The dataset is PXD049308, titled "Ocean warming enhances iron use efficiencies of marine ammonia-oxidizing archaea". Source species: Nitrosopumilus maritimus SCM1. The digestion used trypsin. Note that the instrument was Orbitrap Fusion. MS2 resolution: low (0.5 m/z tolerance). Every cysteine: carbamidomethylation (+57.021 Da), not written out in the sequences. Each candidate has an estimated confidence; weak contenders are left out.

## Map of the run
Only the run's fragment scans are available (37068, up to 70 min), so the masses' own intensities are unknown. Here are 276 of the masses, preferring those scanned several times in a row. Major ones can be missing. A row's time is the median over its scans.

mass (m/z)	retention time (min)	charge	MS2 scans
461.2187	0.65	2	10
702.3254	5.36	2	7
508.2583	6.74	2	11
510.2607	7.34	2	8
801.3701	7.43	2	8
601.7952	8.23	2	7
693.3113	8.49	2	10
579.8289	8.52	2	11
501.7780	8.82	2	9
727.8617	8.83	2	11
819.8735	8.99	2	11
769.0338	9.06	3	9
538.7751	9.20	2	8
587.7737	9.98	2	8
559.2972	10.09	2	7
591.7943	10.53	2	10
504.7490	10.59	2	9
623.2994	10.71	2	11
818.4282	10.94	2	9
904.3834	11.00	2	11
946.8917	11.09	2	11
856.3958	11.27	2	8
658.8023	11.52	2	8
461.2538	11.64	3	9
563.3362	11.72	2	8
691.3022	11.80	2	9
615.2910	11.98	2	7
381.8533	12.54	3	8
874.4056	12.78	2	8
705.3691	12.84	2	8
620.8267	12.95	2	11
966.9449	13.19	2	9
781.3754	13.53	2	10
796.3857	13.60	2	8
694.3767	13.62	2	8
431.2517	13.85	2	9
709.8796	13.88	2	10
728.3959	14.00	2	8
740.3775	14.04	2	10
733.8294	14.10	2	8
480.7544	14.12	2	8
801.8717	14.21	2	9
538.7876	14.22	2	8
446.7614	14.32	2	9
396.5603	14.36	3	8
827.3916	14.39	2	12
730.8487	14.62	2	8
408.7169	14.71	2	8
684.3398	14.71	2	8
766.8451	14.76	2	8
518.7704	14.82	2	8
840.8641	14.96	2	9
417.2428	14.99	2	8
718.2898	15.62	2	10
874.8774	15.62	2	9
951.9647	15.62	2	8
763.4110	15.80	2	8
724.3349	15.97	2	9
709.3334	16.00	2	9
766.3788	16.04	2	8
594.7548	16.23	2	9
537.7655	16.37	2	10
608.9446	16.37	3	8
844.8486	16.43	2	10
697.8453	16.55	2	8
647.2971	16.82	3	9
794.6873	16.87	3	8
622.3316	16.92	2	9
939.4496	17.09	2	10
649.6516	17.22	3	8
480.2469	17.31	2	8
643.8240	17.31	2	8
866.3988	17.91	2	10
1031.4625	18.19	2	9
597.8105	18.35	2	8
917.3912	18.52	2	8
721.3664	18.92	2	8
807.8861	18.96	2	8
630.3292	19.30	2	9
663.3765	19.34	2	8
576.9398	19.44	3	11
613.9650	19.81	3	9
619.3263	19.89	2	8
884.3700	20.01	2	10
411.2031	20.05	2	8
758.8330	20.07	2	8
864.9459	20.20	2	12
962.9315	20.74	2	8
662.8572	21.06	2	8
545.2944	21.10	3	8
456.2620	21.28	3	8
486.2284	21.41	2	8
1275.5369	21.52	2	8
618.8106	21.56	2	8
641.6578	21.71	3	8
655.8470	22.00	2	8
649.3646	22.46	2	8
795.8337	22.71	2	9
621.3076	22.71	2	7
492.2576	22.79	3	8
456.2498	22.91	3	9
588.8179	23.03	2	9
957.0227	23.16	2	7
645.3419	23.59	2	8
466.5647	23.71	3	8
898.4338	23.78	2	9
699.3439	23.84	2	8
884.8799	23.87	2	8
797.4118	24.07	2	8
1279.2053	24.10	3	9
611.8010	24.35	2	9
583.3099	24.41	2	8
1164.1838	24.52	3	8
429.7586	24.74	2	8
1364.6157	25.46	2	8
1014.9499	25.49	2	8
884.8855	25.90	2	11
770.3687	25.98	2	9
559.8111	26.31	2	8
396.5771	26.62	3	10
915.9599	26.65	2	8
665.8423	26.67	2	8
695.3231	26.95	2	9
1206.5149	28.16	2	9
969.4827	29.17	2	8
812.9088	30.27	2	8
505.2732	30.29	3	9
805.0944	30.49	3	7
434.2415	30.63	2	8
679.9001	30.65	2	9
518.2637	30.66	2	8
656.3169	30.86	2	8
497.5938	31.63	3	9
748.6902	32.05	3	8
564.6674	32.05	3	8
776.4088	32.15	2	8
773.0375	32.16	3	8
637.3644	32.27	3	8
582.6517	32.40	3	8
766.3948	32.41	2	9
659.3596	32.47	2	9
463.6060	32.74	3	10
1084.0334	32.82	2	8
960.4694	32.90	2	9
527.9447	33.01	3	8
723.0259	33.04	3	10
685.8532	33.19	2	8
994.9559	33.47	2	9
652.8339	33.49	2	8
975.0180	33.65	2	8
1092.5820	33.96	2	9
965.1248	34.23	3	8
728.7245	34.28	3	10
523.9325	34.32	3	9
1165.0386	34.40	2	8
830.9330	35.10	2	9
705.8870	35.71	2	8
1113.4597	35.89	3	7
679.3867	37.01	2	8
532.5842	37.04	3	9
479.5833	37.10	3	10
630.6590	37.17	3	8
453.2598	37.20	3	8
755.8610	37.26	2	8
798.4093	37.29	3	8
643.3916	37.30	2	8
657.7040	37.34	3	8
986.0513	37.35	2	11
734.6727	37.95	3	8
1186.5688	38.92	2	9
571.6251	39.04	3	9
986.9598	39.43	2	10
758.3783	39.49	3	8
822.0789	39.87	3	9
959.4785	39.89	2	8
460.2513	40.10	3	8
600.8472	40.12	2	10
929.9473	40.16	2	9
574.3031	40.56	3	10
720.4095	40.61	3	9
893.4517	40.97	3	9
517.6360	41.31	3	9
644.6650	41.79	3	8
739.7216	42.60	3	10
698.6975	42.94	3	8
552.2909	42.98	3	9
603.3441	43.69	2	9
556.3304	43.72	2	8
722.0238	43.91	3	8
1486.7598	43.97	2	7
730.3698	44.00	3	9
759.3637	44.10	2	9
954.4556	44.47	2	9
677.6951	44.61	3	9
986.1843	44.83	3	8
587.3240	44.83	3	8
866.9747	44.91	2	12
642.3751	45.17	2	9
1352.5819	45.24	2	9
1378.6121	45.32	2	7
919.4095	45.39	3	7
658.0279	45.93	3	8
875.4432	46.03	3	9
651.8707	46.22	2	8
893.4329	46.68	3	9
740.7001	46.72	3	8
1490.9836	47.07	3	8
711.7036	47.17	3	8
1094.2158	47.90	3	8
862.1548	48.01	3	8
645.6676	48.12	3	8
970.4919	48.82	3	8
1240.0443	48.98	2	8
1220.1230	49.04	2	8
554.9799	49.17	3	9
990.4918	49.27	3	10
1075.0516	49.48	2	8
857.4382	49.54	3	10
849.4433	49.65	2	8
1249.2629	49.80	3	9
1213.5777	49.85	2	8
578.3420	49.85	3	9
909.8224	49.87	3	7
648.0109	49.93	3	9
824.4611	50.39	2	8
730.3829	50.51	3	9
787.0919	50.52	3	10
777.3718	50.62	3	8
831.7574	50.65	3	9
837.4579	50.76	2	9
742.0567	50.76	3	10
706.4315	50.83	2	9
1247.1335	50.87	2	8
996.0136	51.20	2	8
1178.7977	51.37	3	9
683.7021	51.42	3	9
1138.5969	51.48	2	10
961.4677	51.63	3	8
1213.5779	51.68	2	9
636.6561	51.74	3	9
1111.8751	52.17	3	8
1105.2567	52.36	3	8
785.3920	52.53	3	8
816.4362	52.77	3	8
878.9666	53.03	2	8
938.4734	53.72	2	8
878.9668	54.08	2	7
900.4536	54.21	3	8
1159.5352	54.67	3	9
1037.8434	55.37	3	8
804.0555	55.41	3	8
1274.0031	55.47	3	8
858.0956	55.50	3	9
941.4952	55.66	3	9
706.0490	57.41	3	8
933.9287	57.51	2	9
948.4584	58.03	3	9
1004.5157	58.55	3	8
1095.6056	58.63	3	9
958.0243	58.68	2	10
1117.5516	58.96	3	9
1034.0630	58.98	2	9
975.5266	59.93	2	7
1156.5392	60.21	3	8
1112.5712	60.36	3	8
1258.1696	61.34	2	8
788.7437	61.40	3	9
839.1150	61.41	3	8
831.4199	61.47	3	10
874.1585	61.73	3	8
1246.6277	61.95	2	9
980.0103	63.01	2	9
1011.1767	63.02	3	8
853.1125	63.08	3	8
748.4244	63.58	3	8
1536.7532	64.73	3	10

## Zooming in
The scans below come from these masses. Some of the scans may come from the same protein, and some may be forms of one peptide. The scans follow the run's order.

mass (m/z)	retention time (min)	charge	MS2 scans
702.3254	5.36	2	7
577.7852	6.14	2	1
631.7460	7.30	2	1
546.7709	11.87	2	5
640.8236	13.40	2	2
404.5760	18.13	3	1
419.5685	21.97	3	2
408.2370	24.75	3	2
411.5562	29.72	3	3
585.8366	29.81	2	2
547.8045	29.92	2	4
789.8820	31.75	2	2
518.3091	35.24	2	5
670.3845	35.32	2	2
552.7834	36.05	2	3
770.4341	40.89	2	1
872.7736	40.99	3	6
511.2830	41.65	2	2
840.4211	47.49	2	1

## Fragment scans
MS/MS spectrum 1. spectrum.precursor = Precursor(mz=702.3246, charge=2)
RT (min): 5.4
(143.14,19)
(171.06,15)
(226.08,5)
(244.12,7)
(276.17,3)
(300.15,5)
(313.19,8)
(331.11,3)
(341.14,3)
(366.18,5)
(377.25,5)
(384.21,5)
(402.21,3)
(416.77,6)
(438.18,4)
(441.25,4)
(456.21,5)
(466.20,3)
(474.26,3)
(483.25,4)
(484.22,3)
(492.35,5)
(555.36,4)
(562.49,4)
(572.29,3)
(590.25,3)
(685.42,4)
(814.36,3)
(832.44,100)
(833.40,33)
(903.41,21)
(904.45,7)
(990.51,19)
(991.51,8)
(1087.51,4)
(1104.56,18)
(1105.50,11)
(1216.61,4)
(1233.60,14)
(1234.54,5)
What each peak is:
- y2+ +TR, 276.17
- y3+ +T, 377.25
- y4+ +D, 492.35
- y7+ +PNE, 832.44
- y7++, 416.77
- y8+ +A, 903.41
- y9+ +S, 990.51
- y10+ +N, 1104.56
- y11+ +E, 1233.60
- b2+ +AV, 171.06
- b3+ +E, 300.15
- b6+ +NSA, 572.29
- y4-H2O+, 474.26
- y7-H2O+, 814.36
- y10-NH3+, 1087.51
- y11-NH3+, 1216.61
- b5-H2O+, 483.25
- b6-NH3+, 555.36
- a2+, 143.14
- y7+ isotope, 833.40
- y8+ isotope, 904.45
- y9+ isotope, 991.51
- y10+ isotope, 1105.50
- y11+ isotope, 1234.54
Match: AVENSAPNEDTTR
Probability: 99%
From: Small ribosomal subunit protein uS7 (rps7, A9A467)

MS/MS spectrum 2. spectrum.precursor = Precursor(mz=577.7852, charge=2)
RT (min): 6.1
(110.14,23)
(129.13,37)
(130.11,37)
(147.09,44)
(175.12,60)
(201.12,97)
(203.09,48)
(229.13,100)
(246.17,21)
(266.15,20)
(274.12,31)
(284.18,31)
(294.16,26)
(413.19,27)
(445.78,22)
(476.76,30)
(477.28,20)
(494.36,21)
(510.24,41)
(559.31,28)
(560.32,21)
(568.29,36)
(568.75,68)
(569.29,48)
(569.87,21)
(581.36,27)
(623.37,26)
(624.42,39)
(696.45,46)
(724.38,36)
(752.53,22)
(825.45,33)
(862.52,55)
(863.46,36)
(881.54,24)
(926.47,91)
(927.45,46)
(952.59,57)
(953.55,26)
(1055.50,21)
What each peak is:
- y1+ +K, 147.09
- y2+ +M[+15.9949], 294.16
- y4+ +SE, 510.24
- y5+ +I, 623.37
- y6+ +T, 724.38
- y7+ +T, 825.45
- y8+ +T, 926.47
- y9+ +E, 1055.50
- b2+ +VE, 229.13
- y1-H2O+, 129.13
- b4-H2O+, 413.19
- a2+, 201.12
- precursor-H2O++, 568.75
- y8+ isotope, 927.45
Match: VETTTISEM[+15.9949]K
Probability: 99%
From: Citrate synthase (Nmar_1099, A9A4L7)

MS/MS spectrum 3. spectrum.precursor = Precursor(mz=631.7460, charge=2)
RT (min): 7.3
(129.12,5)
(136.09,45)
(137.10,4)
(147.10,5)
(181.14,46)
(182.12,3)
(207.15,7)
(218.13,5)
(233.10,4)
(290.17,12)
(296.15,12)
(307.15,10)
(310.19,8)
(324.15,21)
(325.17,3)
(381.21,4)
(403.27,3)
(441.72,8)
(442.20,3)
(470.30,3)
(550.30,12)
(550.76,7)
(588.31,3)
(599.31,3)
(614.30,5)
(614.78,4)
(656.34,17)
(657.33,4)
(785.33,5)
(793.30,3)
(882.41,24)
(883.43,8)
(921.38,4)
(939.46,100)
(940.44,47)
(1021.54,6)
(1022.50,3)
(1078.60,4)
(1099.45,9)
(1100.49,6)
What each peak is:
- y1+ +K, 147.10
- y2+ +Y, 310.19
- y4+ +CE, 599.31
- y5+ +G, 656.34
- y6+ +E, 785.33
- y7+ +P, 882.41
- y7++, 441.72
- y8+ +G, 939.46
- y8++, 470.30
- y9+ +C, 1099.45
- y9++, 550.30
- b2+ +YC, 324.15
- b3+ +G, 381.21
- y1-H2O+, 129.12
- y8-H2O+, 921.38
- b2-NH3+, 307.15
- a2+, 296.15
- y5+ isotope, 657.33
- y7+ isotope, 883.43
- y8+ isotope, 940.44
- y9+ isotope, 1100.49
Match: YCGPEGCEYK
Probability: 99%
From: Citrate synthase (Nmar_1099, A9A4L7)

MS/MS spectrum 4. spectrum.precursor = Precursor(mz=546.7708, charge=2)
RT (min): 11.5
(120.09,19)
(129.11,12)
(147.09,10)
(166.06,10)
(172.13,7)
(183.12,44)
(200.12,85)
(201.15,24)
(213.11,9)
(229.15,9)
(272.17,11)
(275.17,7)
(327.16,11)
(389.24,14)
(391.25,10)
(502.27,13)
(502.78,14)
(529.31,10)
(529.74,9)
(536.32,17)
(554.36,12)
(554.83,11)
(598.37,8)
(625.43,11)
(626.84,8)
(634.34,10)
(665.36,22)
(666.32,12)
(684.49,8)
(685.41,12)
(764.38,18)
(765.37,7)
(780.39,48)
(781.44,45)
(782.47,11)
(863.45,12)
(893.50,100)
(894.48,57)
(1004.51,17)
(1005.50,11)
What each peak is:
- y1+ +K, 147.09
- y2+ +Q, 275.17
- y3+ +N, 389.24
- y4+ +F, 536.32
- y5+ +E, 665.36
- y6+ +D, 780.39
- y7+ +L, 893.50
- b2+ +AQ, 200.12
- y1-H2O+, 129.11
- y8-NH3+, 1004.51
- y8-H2O++, 502.27
- b2-NH3+, 183.12
- a2+, 172.13
- a5+, 529.31
- imm(F), 120.09
- y5+ isotope, 666.32
- y7+ isotope, 894.48
- y8-NH3+ isotope, 1005.50
Match: AQLDEFNQK
Probability: 99%
From: Citrate synthase (Nmar_1099, A9A4L7)

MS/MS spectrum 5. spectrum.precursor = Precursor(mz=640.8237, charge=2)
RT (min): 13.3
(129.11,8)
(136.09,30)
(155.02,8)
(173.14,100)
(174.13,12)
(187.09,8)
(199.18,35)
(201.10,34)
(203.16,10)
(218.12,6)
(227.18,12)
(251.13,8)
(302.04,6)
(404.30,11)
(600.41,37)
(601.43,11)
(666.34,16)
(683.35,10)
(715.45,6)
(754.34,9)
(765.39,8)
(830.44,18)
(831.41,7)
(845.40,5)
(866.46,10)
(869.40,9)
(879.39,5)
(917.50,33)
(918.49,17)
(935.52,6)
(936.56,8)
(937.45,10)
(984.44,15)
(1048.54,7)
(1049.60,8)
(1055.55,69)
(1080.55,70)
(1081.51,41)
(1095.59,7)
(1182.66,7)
What each peak is:
- y2+ +AK, 218.12
- y4+ +SV, 404.30
- y6+ +PV, 600.41
- y7+ +D, 715.45
- y8+ +D, 830.44
- y9+ +S, 917.50
- y10+ +Y, 1080.55
- b2+ +TV, 201.10
- y1-H2O+, 129.11
- a2+, 173.14
- a9+, 936.56
- imm(Y), 136.09
- y6+ isotope, 601.43
- y8+ isotope, 831.41
- y9+ isotope, 918.49
- y10+ isotope, 1081.51
Match: TVYSDDPVSVAK
Probability: 99%
From: 1-(5-phosphoribosyl)-5-[(5-phosphoribosylamino)methylideneamino] imidazole-4-carboxamide isomerase (hisA, A9A5X1)

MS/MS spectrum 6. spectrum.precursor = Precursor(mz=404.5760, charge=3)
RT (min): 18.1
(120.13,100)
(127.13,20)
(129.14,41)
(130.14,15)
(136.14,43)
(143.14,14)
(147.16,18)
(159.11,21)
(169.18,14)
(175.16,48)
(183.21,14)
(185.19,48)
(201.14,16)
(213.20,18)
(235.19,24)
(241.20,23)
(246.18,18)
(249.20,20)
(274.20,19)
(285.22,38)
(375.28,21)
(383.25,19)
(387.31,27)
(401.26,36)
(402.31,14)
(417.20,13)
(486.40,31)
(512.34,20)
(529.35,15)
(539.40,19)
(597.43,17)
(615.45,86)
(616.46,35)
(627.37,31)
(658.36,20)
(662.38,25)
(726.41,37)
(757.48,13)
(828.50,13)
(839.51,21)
What each peak is:
- y1+ +R, 175.16
- y2+ +V, 274.20
- y3+ +L, 387.31
- y4+ +V, 486.40
- y5+ +E, 615.45
- b2+ +TG, 159.11
- b4+ +KN, 401.26
- b4++, 201.14
- b7+ +PVE, 726.41
- b4-H2O+, 383.25
- b6+ or y5-H2O+, 597.43
- b4+ isotope, 402.31
- y5+ isotope, 616.46
Match: TGKNPVEVLVR
Probability: 99%
From: Small ribosomal subunit protein uS7 (rps7, A9A467)

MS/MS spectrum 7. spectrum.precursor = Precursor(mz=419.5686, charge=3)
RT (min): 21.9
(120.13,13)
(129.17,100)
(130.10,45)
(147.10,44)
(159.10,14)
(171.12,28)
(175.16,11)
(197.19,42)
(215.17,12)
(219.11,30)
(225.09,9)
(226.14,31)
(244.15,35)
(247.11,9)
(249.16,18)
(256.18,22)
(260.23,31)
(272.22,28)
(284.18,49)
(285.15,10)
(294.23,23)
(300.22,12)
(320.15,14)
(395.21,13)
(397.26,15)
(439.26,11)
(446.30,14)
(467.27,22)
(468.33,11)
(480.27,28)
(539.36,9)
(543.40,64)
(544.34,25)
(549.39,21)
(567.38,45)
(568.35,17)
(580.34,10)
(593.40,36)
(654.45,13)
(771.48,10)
What each peak is:
- y1+ +K, 147.10
- y2+ +I, 260.23
- y3+ +W, 446.30
- y4+ +P, 543.40
- y4++, 272.22
- y6+ +VE, 771.48
- y1-H2O+, 129.17
- b2-H2O+, 225.09
- b5-H2O++, 284.18
- b7-H2O++, 397.26
- a2+, 215.17
- imm(W), 159.10
- y4+ isotope, 544.34
Match: EIDKVEPWIK
Probability: 99%
From: Citrate synthase (Nmar_1099, A9A4L7)

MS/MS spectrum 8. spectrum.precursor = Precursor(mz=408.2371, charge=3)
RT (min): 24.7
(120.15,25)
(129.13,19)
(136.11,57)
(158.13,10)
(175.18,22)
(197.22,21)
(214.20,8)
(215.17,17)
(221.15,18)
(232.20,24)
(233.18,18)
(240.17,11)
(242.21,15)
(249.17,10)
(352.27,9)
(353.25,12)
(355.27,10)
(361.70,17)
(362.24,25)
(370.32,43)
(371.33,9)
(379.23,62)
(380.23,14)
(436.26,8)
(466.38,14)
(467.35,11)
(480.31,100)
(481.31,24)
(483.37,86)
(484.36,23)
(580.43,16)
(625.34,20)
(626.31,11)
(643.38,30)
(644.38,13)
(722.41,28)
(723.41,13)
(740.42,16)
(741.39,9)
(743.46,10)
What each peak is:
- y1+ +R, 175.18
- y2+ +G, 232.20
- y3+ +F, 379.23
- y4+ +T, 480.31
- y5+ +Y, 643.38
- y6+ +P, 740.42
- b2++ +KQ, 129.13
- b3+ +I, 370.32
- b4+ +L, 483.37
- b4++, 242.21
- b5+ +P, 580.43
- b6+ +Y, 743.46
- y1-NH3+, 158.13
- y2-H2O+, 214.20
- y2-NH3+, 215.17
- y6-H2O+, 722.41
- b2-NH3+, 240.17
- b3-H2O+, 352.27
- b3-NH3+, 353.25
- b4-NH3+, 466.38
- imm(F), 120.15
- imm(Y), 136.11
- b3+ isotope, 371.33
- y3+ isotope, 380.23
- y4+ isotope, 481.31
- b4+ isotope, 484.36
- y5+ isotope, 644.38
- y6-H2O+ isotope, 723.41
- y6+ isotope, 741.39
Match: KQILPYTFGR
Probability: 99%
From: Small ribosomal subunit protein uS7 (rps7, A9A467)

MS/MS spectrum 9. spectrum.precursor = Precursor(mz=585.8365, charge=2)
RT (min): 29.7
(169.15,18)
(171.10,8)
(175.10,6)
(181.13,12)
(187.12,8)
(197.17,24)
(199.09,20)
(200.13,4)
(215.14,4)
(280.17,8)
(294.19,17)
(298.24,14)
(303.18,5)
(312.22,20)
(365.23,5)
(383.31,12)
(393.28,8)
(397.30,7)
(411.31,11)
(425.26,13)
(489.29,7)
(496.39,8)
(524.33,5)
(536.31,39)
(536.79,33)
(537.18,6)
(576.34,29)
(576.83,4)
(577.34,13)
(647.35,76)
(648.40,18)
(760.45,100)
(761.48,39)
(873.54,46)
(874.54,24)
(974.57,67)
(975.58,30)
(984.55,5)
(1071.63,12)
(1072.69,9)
What each peak is:
- y1+ +R, 175.10
- y2+ +Q, 303.18
- y3+ +W, 489.29
- y4+ +S, 576.34
- y5+ +A, 647.35
- y6+ +I, 760.45
- y7+ +I, 873.54
- y8+ +T, 974.57
- y9+ +P, 1071.63
- y9++, 536.31
- b2+ +VP, 197.17
- b3+ +T, 298.24
- b4+ +I, 411.31
- b5+ +I, 524.33
- b3-H2O+, 280.17
- b4-H2O+, 393.28
- a2+, 169.15
- a4+, 383.31
- a5+, 496.39
- precursor-H2O++, 576.83
- y5+ isotope, 648.40
- y6+ isotope, 761.48
- y7+ isotope, 874.54
- y8+ isotope, 975.58
- y9+ isotope, 1072.69
Match: VPTIIASWQR
Probability: 99%
From: Citrate synthase (Nmar_1099, A9A4L7)

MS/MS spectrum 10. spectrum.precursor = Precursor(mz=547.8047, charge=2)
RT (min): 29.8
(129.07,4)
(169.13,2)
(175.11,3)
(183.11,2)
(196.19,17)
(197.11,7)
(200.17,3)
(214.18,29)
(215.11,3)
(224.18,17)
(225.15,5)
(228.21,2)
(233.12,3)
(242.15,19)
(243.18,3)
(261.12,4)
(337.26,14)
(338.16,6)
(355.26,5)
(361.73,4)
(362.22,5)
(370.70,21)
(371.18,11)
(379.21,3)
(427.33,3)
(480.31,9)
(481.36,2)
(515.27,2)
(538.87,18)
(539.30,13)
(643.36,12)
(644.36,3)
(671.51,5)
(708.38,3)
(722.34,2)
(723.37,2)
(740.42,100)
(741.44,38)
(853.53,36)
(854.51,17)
Compared with scan 8, the neutral mass is about 128.09 Da lighter. The peaks in common include that scan's y1+, y3+, y4+, y5+ and y6+. Shifted by that mass: scan 8's b3+ to 242.15 (b2+ here), b4+ to 355.26 (b3+ here).
What each peak is:
- y1+ +R, 175.11
- y3+ +FG, 379.21
- y4+ +T, 480.31
- y5+ +Y, 643.36
- y6+ +P, 740.42
- y6++, 370.70
- y7+ +L, 853.53
- y7++, 427.33
- b2+ +QI, 242.15
- b3+ +L, 355.26
- y3-NH3+, 362.22
- y6-H2O+, 722.34
- y6-NH3+, 723.37
- y6-H2O++, 361.73
- b2-H2O+, 224.18
- b3-H2O+, 337.26
- a2+ or y2-H2O+, 214.18
- precursor-H2O++, 538.87
- y4+ isotope, 481.36
- y5+ isotope, 644.36
- y6+ isotope, 741.44
- y7+ isotope, 854.51
Match: QILPYTFGR
Probability: 99%
From: Small ribosomal subunit protein uS7 (rps7, A9A467)

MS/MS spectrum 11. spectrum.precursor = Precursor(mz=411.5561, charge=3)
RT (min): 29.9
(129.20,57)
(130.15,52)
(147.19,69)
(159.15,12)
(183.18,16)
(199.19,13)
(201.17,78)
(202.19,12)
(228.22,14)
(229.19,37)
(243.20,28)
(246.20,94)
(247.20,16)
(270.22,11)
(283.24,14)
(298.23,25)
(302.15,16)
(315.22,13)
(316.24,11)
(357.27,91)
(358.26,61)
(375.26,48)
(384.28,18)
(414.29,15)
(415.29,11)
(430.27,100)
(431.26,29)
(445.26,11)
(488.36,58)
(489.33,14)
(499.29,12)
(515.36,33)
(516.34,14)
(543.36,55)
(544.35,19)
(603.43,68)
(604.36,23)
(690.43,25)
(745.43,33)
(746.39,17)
What each peak is:
- y1+ +K, 147.19
- y2+ +V, 246.20
- y3+ +E, 375.26
- y4+ +I, 488.36
- y5+ +D, 603.43
- y5++, 302.15
- y6+ +S, 690.43
- b2+ +KW, 315.22
- b3+ +D, 430.27
- b4+ +L, 543.36
- b6+ +SD, 745.43
- y1-H2O+, 129.20
- y2-H2O+, 228.22
- b2-NH3+, 298.23
- imm(W), 159.15
- b3+ isotope, 431.26
- y4+ isotope, 489.33
- b4+ isotope, 544.35
- y5+ isotope, 604.36
- b6+ isotope, 746.39
Match: KWDLSDIEVK
Probability: 99%
From: Small ribosomal subunit protein uS7 (rps7, A9A467)

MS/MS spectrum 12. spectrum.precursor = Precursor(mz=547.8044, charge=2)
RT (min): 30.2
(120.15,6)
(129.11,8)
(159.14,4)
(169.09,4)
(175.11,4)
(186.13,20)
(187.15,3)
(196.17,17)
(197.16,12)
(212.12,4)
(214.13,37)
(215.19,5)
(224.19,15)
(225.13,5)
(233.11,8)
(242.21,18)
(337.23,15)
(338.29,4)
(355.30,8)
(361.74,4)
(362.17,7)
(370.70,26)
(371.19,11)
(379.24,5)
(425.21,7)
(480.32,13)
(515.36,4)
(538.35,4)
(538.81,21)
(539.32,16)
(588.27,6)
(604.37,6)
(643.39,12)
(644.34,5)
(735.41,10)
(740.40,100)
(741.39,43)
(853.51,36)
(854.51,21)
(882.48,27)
Same precursor as scan 10 and at about the same time. The peaks in common include that scan's b3+, y1+, y3+, y4+, y5+, y6+, y6++ and y7+.
What each peak is:
- y1+ +R, 175.11
- y3+ +FG, 379.24
- y4+ +T, 480.32
- y5+ +Y, 643.39
- y6+ +P, 740.40
- y6++, 370.70
- y7+ +L, 853.51
- b2+ +QI, 242.21
- b3+ +L, 355.30
- y6-H2O++, 361.74
- b2-H2O+, 224.19
- b3-H2O+, 337.23
- a2+, 214.13
- precursor-H2O++, 538.81
- imm(F), 120.15
- y5+ isotope, 644.34
- y6+ isotope, 741.39
- y7+ isotope, 854.51
Match: QILPYTFGR
Probability: 99%
From: Small ribosomal subunit protein uS7 (rps7, A9A467)

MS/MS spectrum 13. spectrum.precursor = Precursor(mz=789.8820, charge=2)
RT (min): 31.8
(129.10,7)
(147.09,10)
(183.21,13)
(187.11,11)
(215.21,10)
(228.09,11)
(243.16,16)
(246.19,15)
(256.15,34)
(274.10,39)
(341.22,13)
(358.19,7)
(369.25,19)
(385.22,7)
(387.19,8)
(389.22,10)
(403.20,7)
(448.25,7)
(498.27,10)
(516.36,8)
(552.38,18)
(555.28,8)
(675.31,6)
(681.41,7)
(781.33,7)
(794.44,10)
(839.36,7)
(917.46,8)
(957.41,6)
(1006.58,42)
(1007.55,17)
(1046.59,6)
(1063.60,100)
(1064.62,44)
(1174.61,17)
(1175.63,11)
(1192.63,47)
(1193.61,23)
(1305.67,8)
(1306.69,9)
What each peak is:
- y1+ +K, 147.09
- y3+ +LE, 389.22
- y4+ +Y, 552.38
- y5+ +E, 681.41
- y6+ +L, 794.44
- y8+ +PD, 1006.58
- y9+ +G, 1063.60
- y10+ +E, 1192.63
- y11+ +L, 1305.67
- b3+ +DGT, 274.10
- b4+ +L, 387.19
- b5+ +E, 516.36
- y1-H2O+, 129.10
- y9-NH3+, 1046.59
- y10-H2O+, 1174.61
- b3-H2O+, 256.15
- b4-H2O+, 369.25
- b5-H2O+, 498.27
- b6-H2O+, 555.28
- a3+, 246.19
- y8+ isotope, 1007.55
- y9+ isotope, 1064.62
- y10+ isotope, 1193.61
Match: DGTLEGPDLEYLEK
Probability: 99%
From: 1-(5-phosphoribosyl)-5-[(5-phosphoribosylamino)methylideneamino] imidazole-4-carboxamide isomerase (hisA, A9A5X1)

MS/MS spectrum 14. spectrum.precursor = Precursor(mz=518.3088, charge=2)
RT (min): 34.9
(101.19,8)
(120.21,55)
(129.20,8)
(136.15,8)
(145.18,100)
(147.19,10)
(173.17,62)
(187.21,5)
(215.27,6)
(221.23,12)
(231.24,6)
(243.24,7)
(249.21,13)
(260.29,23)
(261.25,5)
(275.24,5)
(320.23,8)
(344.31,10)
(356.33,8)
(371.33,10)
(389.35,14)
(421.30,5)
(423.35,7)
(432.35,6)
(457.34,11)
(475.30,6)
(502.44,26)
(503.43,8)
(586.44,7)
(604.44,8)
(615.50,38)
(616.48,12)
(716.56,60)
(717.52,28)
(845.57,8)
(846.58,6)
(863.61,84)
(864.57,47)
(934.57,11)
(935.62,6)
What each peak is:
- y1+ +K, 147.19
- y2+ +L, 260.29
- y3+ +E, 389.35
- y4+ +I, 502.44
- y5+ +I, 615.50
- y6+ +T, 716.56
- y7+ +F, 863.61
- y7++, 432.35
- y8+ +A, 934.57
- b2+ +TA, 173.17
- b3+ +F, 320.23
- b4+ +T, 421.30
- y1-H2O+, 129.20
- y2-NH3+, 243.24
- y3-H2O+, 371.33
- y7-H2O+, 845.57
- y7-H2O++, 423.35
- a2+, 145.18
- imm(F), 120.21
- y4+ isotope, 503.43
- y5+ isotope, 616.48
- y6+ isotope, 717.52
- y7+ isotope, 864.57
- y8+ isotope, 935.62
Match: TAFTIIELK
Probability: 99%
From: Small ribosomal subunit protein uS7 (rps7, A9A467)

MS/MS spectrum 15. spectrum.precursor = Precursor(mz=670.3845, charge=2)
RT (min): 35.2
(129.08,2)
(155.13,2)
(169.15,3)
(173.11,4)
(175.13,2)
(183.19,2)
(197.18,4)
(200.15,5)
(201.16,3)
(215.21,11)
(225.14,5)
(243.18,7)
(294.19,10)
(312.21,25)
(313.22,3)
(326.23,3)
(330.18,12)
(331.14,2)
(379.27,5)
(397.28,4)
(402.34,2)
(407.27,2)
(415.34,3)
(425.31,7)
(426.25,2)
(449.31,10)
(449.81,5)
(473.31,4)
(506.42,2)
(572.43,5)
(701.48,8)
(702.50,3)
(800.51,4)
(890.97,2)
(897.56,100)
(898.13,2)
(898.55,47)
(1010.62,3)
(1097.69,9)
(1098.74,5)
What each peak is:
- y1+ +R, 175.13
- y4+ +GGL, 402.34
- y5+ +A, 473.31
- y6+ +V, 572.43
- y7+ +E, 701.48
- y8+ +V, 800.51
- y9+ +P, 897.56
- y9++, 449.31
- y10+ +I, 1010.62
- y11+ +S, 1097.69
- b2+ +EL, 243.18
- b3+ +S, 330.18
- b2-H2O+, 225.14
- b3-H2O+, 312.21
- b4-H2O+, 425.31
- a2+, 215.21
- a4+, 415.34
- y7+ isotope, 702.50
- y11+ isotope, 1098.74
Match: ELSIPVEVAGGLR
Probability: 99%
From: 1-(5-phosphoribosyl)-5-[(5-phosphoribosylamino)methylideneamino] imidazole-4-carboxamide isomerase (hisA, A9A5X1)

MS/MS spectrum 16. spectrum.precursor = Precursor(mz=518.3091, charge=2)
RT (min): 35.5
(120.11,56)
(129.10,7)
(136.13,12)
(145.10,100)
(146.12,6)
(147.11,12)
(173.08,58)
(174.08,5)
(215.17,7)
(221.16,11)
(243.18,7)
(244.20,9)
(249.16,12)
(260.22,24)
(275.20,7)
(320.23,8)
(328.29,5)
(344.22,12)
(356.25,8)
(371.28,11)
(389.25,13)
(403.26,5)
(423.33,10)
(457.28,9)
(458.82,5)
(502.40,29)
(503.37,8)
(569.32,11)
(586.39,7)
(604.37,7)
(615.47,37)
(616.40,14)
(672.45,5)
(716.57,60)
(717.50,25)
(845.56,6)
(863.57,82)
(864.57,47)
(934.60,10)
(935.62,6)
Same precursor as scan 14. Shared peaks include that scan's y1+, y2+, y3+, y4+, y5+, y6+, y7+ and y8+.
What each peak is:
- y1+ +K, 147.11
- y2+ +L, 260.22
- y3+ +E, 389.25
- y4+ +I, 502.40
- y5+ +I, 615.47
- y6+ +T, 716.57
- y7+ +F, 863.57
- y8+ +A, 934.60
- b2+ +TA, 173.08
- b3+ +F, 320.23
- y1-H2O+, 129.10
- y2-NH3+, 243.18
- y3-H2O+, 371.28
- y7-H2O+, 845.56
- y7-H2O++, 423.33
- y8-H2O++, 458.82
- b4-H2O+, 403.26
- a2+, 145.10
- imm(F), 120.11
- y4+ isotope, 503.37
- y5+ isotope, 616.40
- y6+ isotope, 717.50
- y7+ isotope, 864.57
- y8+ isotope, 935.62
Match: TAFTIIELK
Probability: 99%
From: Small ribosomal subunit protein uS7 (rps7, A9A467)

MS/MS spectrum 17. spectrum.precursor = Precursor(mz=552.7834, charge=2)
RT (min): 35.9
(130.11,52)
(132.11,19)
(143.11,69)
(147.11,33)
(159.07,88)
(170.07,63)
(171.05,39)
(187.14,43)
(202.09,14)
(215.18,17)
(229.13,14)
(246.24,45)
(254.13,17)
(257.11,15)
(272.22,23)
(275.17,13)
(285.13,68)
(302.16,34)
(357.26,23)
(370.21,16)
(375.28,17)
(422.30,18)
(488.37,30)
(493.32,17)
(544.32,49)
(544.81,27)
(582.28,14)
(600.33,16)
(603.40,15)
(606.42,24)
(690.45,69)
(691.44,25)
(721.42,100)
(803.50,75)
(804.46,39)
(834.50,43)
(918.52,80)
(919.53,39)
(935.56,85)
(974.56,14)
Compared with scan 11, this peptide measures about 128.09 Da lighter. Shared peaks include that scan's y1+, y2+, y3+, y4+, y5+ and y6+. Moved by the same mass: scan 11's b3+ to 302.16 (b2+ here).
What each peak is:
- y1+ +K, 147.11
- y2+ +V, 246.24
- y3+ +E, 375.28
- y4+ +I, 488.37
- y5+ +D, 603.40
- y6+ +S, 690.45
- y7+ +L, 803.50
- y8+ +D, 918.52
- b2+ +WD, 302.16
- y2-NH3+, 229.13
- y3-H2O+, 357.26
- y6+ isotope, 691.44
- y7+ isotope, 804.46
- y8+ isotope, 919.53
Match: WDLSDIEVK
Probability: 99%
From: Small ribosomal subunit protein uS7 (rps7, A9A467)

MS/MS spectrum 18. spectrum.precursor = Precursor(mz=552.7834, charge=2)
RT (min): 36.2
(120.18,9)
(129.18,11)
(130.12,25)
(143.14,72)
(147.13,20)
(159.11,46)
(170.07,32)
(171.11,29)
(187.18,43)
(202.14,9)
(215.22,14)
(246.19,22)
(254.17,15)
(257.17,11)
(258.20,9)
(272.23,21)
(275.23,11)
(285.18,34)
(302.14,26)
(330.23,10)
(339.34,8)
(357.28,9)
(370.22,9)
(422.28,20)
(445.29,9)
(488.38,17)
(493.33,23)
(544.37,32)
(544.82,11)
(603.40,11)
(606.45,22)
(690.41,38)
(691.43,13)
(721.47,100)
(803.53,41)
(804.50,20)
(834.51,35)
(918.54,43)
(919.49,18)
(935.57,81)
The same precursor as scan 17 and at about the same time. Shared peaks include scan 17's b2+, y1+, y2+, y4+, y5+, y6+, y7+ and y8+.
What each peak is:
- y1+ +K, 147.13
- y2+ +V, 246.19
- y4+ +IE, 488.38
- y5+ +D, 603.40
- y6+ +S, 690.41
- y7+ +L, 803.53
- y8+ +D, 918.54
- b2+ +WD, 302.14
- y1-H2O+, 129.18
- y1-NH3+, 130.12
- y3-H2O+, 357.28
- y6+ isotope, 691.43
- y7+ isotope, 804.50
- y8+ isotope, 919.49
Match: WDLSDIEVK
Probability: 99%
From: Small ribosomal subunit protein uS7 (rps7, A9A467)

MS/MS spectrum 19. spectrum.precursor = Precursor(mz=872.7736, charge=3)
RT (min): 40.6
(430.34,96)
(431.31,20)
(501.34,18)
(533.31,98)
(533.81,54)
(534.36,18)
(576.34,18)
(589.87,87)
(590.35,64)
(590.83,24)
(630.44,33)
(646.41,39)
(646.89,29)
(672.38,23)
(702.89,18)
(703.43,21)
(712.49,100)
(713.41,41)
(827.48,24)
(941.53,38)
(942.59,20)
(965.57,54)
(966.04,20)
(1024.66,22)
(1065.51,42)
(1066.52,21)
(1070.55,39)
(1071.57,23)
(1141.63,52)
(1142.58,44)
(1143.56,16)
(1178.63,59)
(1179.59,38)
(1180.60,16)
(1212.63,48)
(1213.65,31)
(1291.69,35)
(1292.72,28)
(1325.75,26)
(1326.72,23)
What each peak is:
- y4+, 430.34
- y5+ +A, 501.34
- y7+ +PN, 712.49
- y8+ +D, 827.48
- y9+ +N, 941.53
- y10+ +E, 1070.55
- y11+ +A, 1141.63
- y12+ +A, 1212.63
- y13+ +L, 1325.75
- b9+, 1065.51
- b9++, 533.31
- b10+ +L, 1178.63
- b10++, 589.87
- b11+ +I, 1291.69
- b11++, 646.41
- b12++ +L, 702.89
- y4+ isotope, 431.31
- y7+ isotope, 713.41
- y9+ isotope, 942.59
- b9+ isotope, 1066.52
- y10+ isotope, 1071.57
- b10+ isotope, 1179.59
- y12+ isotope, 1213.65
- b11+ isotope, 1292.72
- y13+ isotope, 1326.72
Match: PIEEHMAEQLILAAENDPNAPSVK
Probability: 99%
From: Small ribosomal subunit protein uS7 (rps7, A9A467)

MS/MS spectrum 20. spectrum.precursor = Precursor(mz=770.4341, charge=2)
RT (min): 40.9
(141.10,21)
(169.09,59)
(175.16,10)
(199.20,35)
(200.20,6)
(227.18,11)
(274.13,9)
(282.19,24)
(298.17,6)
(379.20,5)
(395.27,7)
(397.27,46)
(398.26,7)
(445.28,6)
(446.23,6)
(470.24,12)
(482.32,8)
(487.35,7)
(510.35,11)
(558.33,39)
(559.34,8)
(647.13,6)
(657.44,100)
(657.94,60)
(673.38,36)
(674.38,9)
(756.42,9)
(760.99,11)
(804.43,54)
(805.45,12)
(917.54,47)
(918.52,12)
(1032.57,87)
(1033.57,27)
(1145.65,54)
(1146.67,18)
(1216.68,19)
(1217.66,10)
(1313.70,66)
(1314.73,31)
What each peak is:
- y1+ +R, 175.16
- y2+ +V, 274.13
- y5+ +GQV, 558.33
- y6+ +D, 673.38
- y7+ +M, 804.43
- y8+ +L, 917.54
- y9+ +D, 1032.57
- y10+ +I, 1145.65
- y11+ +A, 1216.68
- y12+ +P, 1313.70
- y12++, 657.44
- b2+ +II, 227.18
- b4+ +PA, 395.27
- a2+, 199.20
- y5+ isotope, 559.34
- y6+ isotope, 674.38
- y7+ isotope, 805.45
- y8+ isotope, 918.52
- y9+ isotope, 1033.57
- y10+ isotope, 1146.67
- y11+ isotope, 1217.66
- y12+ isotope, 1314.73
Match: IIPAIDLMDGQVVR
Probability: 99%
From: 1-(5-phosphoribosyl)-5-[(5-phosphoribosylamino)methylideneamino] imidazole-4-carboxamide isomerase (hisA, A9A5X1)

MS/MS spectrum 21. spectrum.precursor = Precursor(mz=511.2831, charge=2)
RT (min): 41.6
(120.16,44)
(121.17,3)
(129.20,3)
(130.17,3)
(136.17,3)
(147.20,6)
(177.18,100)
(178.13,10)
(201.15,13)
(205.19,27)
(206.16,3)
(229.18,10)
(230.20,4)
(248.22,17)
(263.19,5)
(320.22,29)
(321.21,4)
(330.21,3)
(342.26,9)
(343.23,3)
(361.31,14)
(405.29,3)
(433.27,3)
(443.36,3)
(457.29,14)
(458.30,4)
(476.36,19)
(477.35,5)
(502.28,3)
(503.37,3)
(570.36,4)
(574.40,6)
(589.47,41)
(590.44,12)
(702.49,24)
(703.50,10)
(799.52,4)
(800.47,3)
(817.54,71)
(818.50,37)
What each peak is:
- y1+ +K, 147.20
- y2+ +T, 248.22
- y3+ +L, 361.31
- y4+ +D, 476.36
- y5+ +L, 589.47
- y6+ +I, 702.49
- y7+ +D, 817.54
- b2+ +GF, 205.19
- b3+ +D, 320.22
- b4+ +I, 433.27
- y1-H2O+, 129.20
- y7-H2O+, 799.52
- a2+, 177.18
- a4+, 405.29
- imm(F), 120.16
- y4+ isotope, 477.35
- y5+ isotope, 590.44
- y6+ isotope, 703.50
- y7+ isotope, 818.50
Match: GFDILDLTK
Probability: 99%
From: Citrate synthase (Nmar_1099, A9A4L7)

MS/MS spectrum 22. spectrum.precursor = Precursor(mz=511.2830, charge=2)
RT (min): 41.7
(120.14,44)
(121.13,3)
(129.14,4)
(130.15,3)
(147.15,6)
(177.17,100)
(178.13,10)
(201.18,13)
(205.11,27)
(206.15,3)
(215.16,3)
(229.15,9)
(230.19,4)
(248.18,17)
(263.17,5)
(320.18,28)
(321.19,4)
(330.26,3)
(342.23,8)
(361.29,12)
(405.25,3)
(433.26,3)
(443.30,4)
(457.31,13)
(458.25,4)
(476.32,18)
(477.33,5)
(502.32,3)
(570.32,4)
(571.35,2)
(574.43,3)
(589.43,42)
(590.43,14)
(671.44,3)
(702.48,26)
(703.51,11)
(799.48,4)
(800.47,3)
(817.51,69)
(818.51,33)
The same precursor as scan 21 and at about the same time. Shared peaks include scan 21's b4+, y1+, y2+, y3+, y4+, y5+, y6+ and y7+.
What each peak is:
- y1+ +K, 147.15
- y2+ +T, 248.18
- y3+ +L, 361.29
- y4+ +D, 476.32
- y5+ +L, 589.43
- y6+ +I, 702.48
- y7+ +D, 817.51
- b2+ +GF, 205.11
- b3+ +D, 320.18
- b4+ +I, 433.26
- y1-H2O+, 129.14
- y7-H2O+, 799.48
- a2+, 177.17
- a4+, 405.25
- precursor-H2O++, 502.32
- imm(F), 120.14
- y4+ isotope, 477.33
- y5+ isotope, 590.43
- y6+ isotope, 703.51
- y7+ isotope, 818.51
Match: GFDILDLTK
Probability: 99%
From: Citrate synthase (Nmar_1099, A9A4L7)

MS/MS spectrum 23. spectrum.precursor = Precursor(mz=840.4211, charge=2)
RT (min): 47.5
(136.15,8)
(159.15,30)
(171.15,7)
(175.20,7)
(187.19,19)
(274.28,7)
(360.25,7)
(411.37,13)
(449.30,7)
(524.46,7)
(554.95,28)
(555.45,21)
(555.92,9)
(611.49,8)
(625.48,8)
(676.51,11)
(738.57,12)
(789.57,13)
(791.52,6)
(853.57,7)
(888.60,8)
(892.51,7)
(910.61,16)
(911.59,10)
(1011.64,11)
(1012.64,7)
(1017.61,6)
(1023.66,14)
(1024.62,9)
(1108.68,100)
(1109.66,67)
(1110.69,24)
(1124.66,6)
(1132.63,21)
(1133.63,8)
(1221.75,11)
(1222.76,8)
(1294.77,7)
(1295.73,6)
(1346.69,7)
What each peak is:
- y1+ +R, 175.20
- y5+, 676.51
- y6+ +I, 789.57
- y7+ +V, 888.60
- y8+ +E, 1017.61
- y9+ +D, 1132.63
- y11+ +DV, 1346.69
- b2+ +LG, 171.15
- b4+ +YD, 449.30
- imm(Y), 136.15
- y9+ isotope, 1133.63
Match: LGYDVDEVIMELQR
Probability: 90%
From: Uncharacterized protein (Nmar_1402, A9A3N6)

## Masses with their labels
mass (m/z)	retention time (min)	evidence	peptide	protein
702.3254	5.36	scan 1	AVENSAPNEDTTR	rps7
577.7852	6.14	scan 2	VETTTISEM[+15.9949]K	Citrate synthase (A9A4L7)
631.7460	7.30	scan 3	YCGPEGCEYK	Citrate synthase (A9A4L7)
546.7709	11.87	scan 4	AQLDEFNQK	Citrate synthase (A9A4L7)
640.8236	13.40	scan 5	TVYSDDPVSVAK	hisA
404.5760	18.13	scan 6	TGKNPVEVLVR	rps7
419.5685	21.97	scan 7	EIDKVEPWIK	Citrate synthase (A9A4L7)
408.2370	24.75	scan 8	KQILPYTFGR	rps7
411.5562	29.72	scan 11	KWDLSDIEVK	rps7
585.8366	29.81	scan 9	VPTIIASWQR	Citrate synthase (A9A4L7)
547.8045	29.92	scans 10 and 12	QILPYTFGR	rps7
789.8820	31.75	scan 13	DGTLEGPDLEYLEK	hisA
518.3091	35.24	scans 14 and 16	TAFTIIELK	rps7
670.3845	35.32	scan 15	ELSIPVEVAGGLR	hisA
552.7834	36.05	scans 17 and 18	WDLSDIEVK	rps7
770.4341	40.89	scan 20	IIPAIDLMDGQVVR	hisA
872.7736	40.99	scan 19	PIEEHMAEQLILAAENDPNAPSVK	rps7
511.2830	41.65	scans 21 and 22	GFDILDLTK	Citrate synthase (A9A4L7)
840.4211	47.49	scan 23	LGYDVDEVIMELQR	Uncharacterized protein (A9A3N6)

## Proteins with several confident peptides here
- Scans 1, 6, 8, 10, 11, 12, 14, 16, 17, 18 and 19: 8 peptides of Small ribosomal subunit protein uS7 (rps7, A9A467). These scans cover residues 12-21, 33-42, 90-122 and 163-186 of its 199 residues.
- Scans 2, 3, 4, 7, 9, 21 and 22: 6 peptides of Citrate synthase (Nmar_1099, A9A4L7). These scans cover residues 32-40, 60-68, 128-137, 235-244, 293-302 and 372-381 of its 387 residues.
- Scans 5, 13, 15 and 20: 4 peptides of 1-(5-phosphoribosyl)-5-[(5-phosphoribosylamino)methylideneamino] imidazole-4-carboxamide isomerase (hisA, A9A5X1). These scans cover residues 3-16, 26-37, 71-83 and 170-183 of its 236 residues.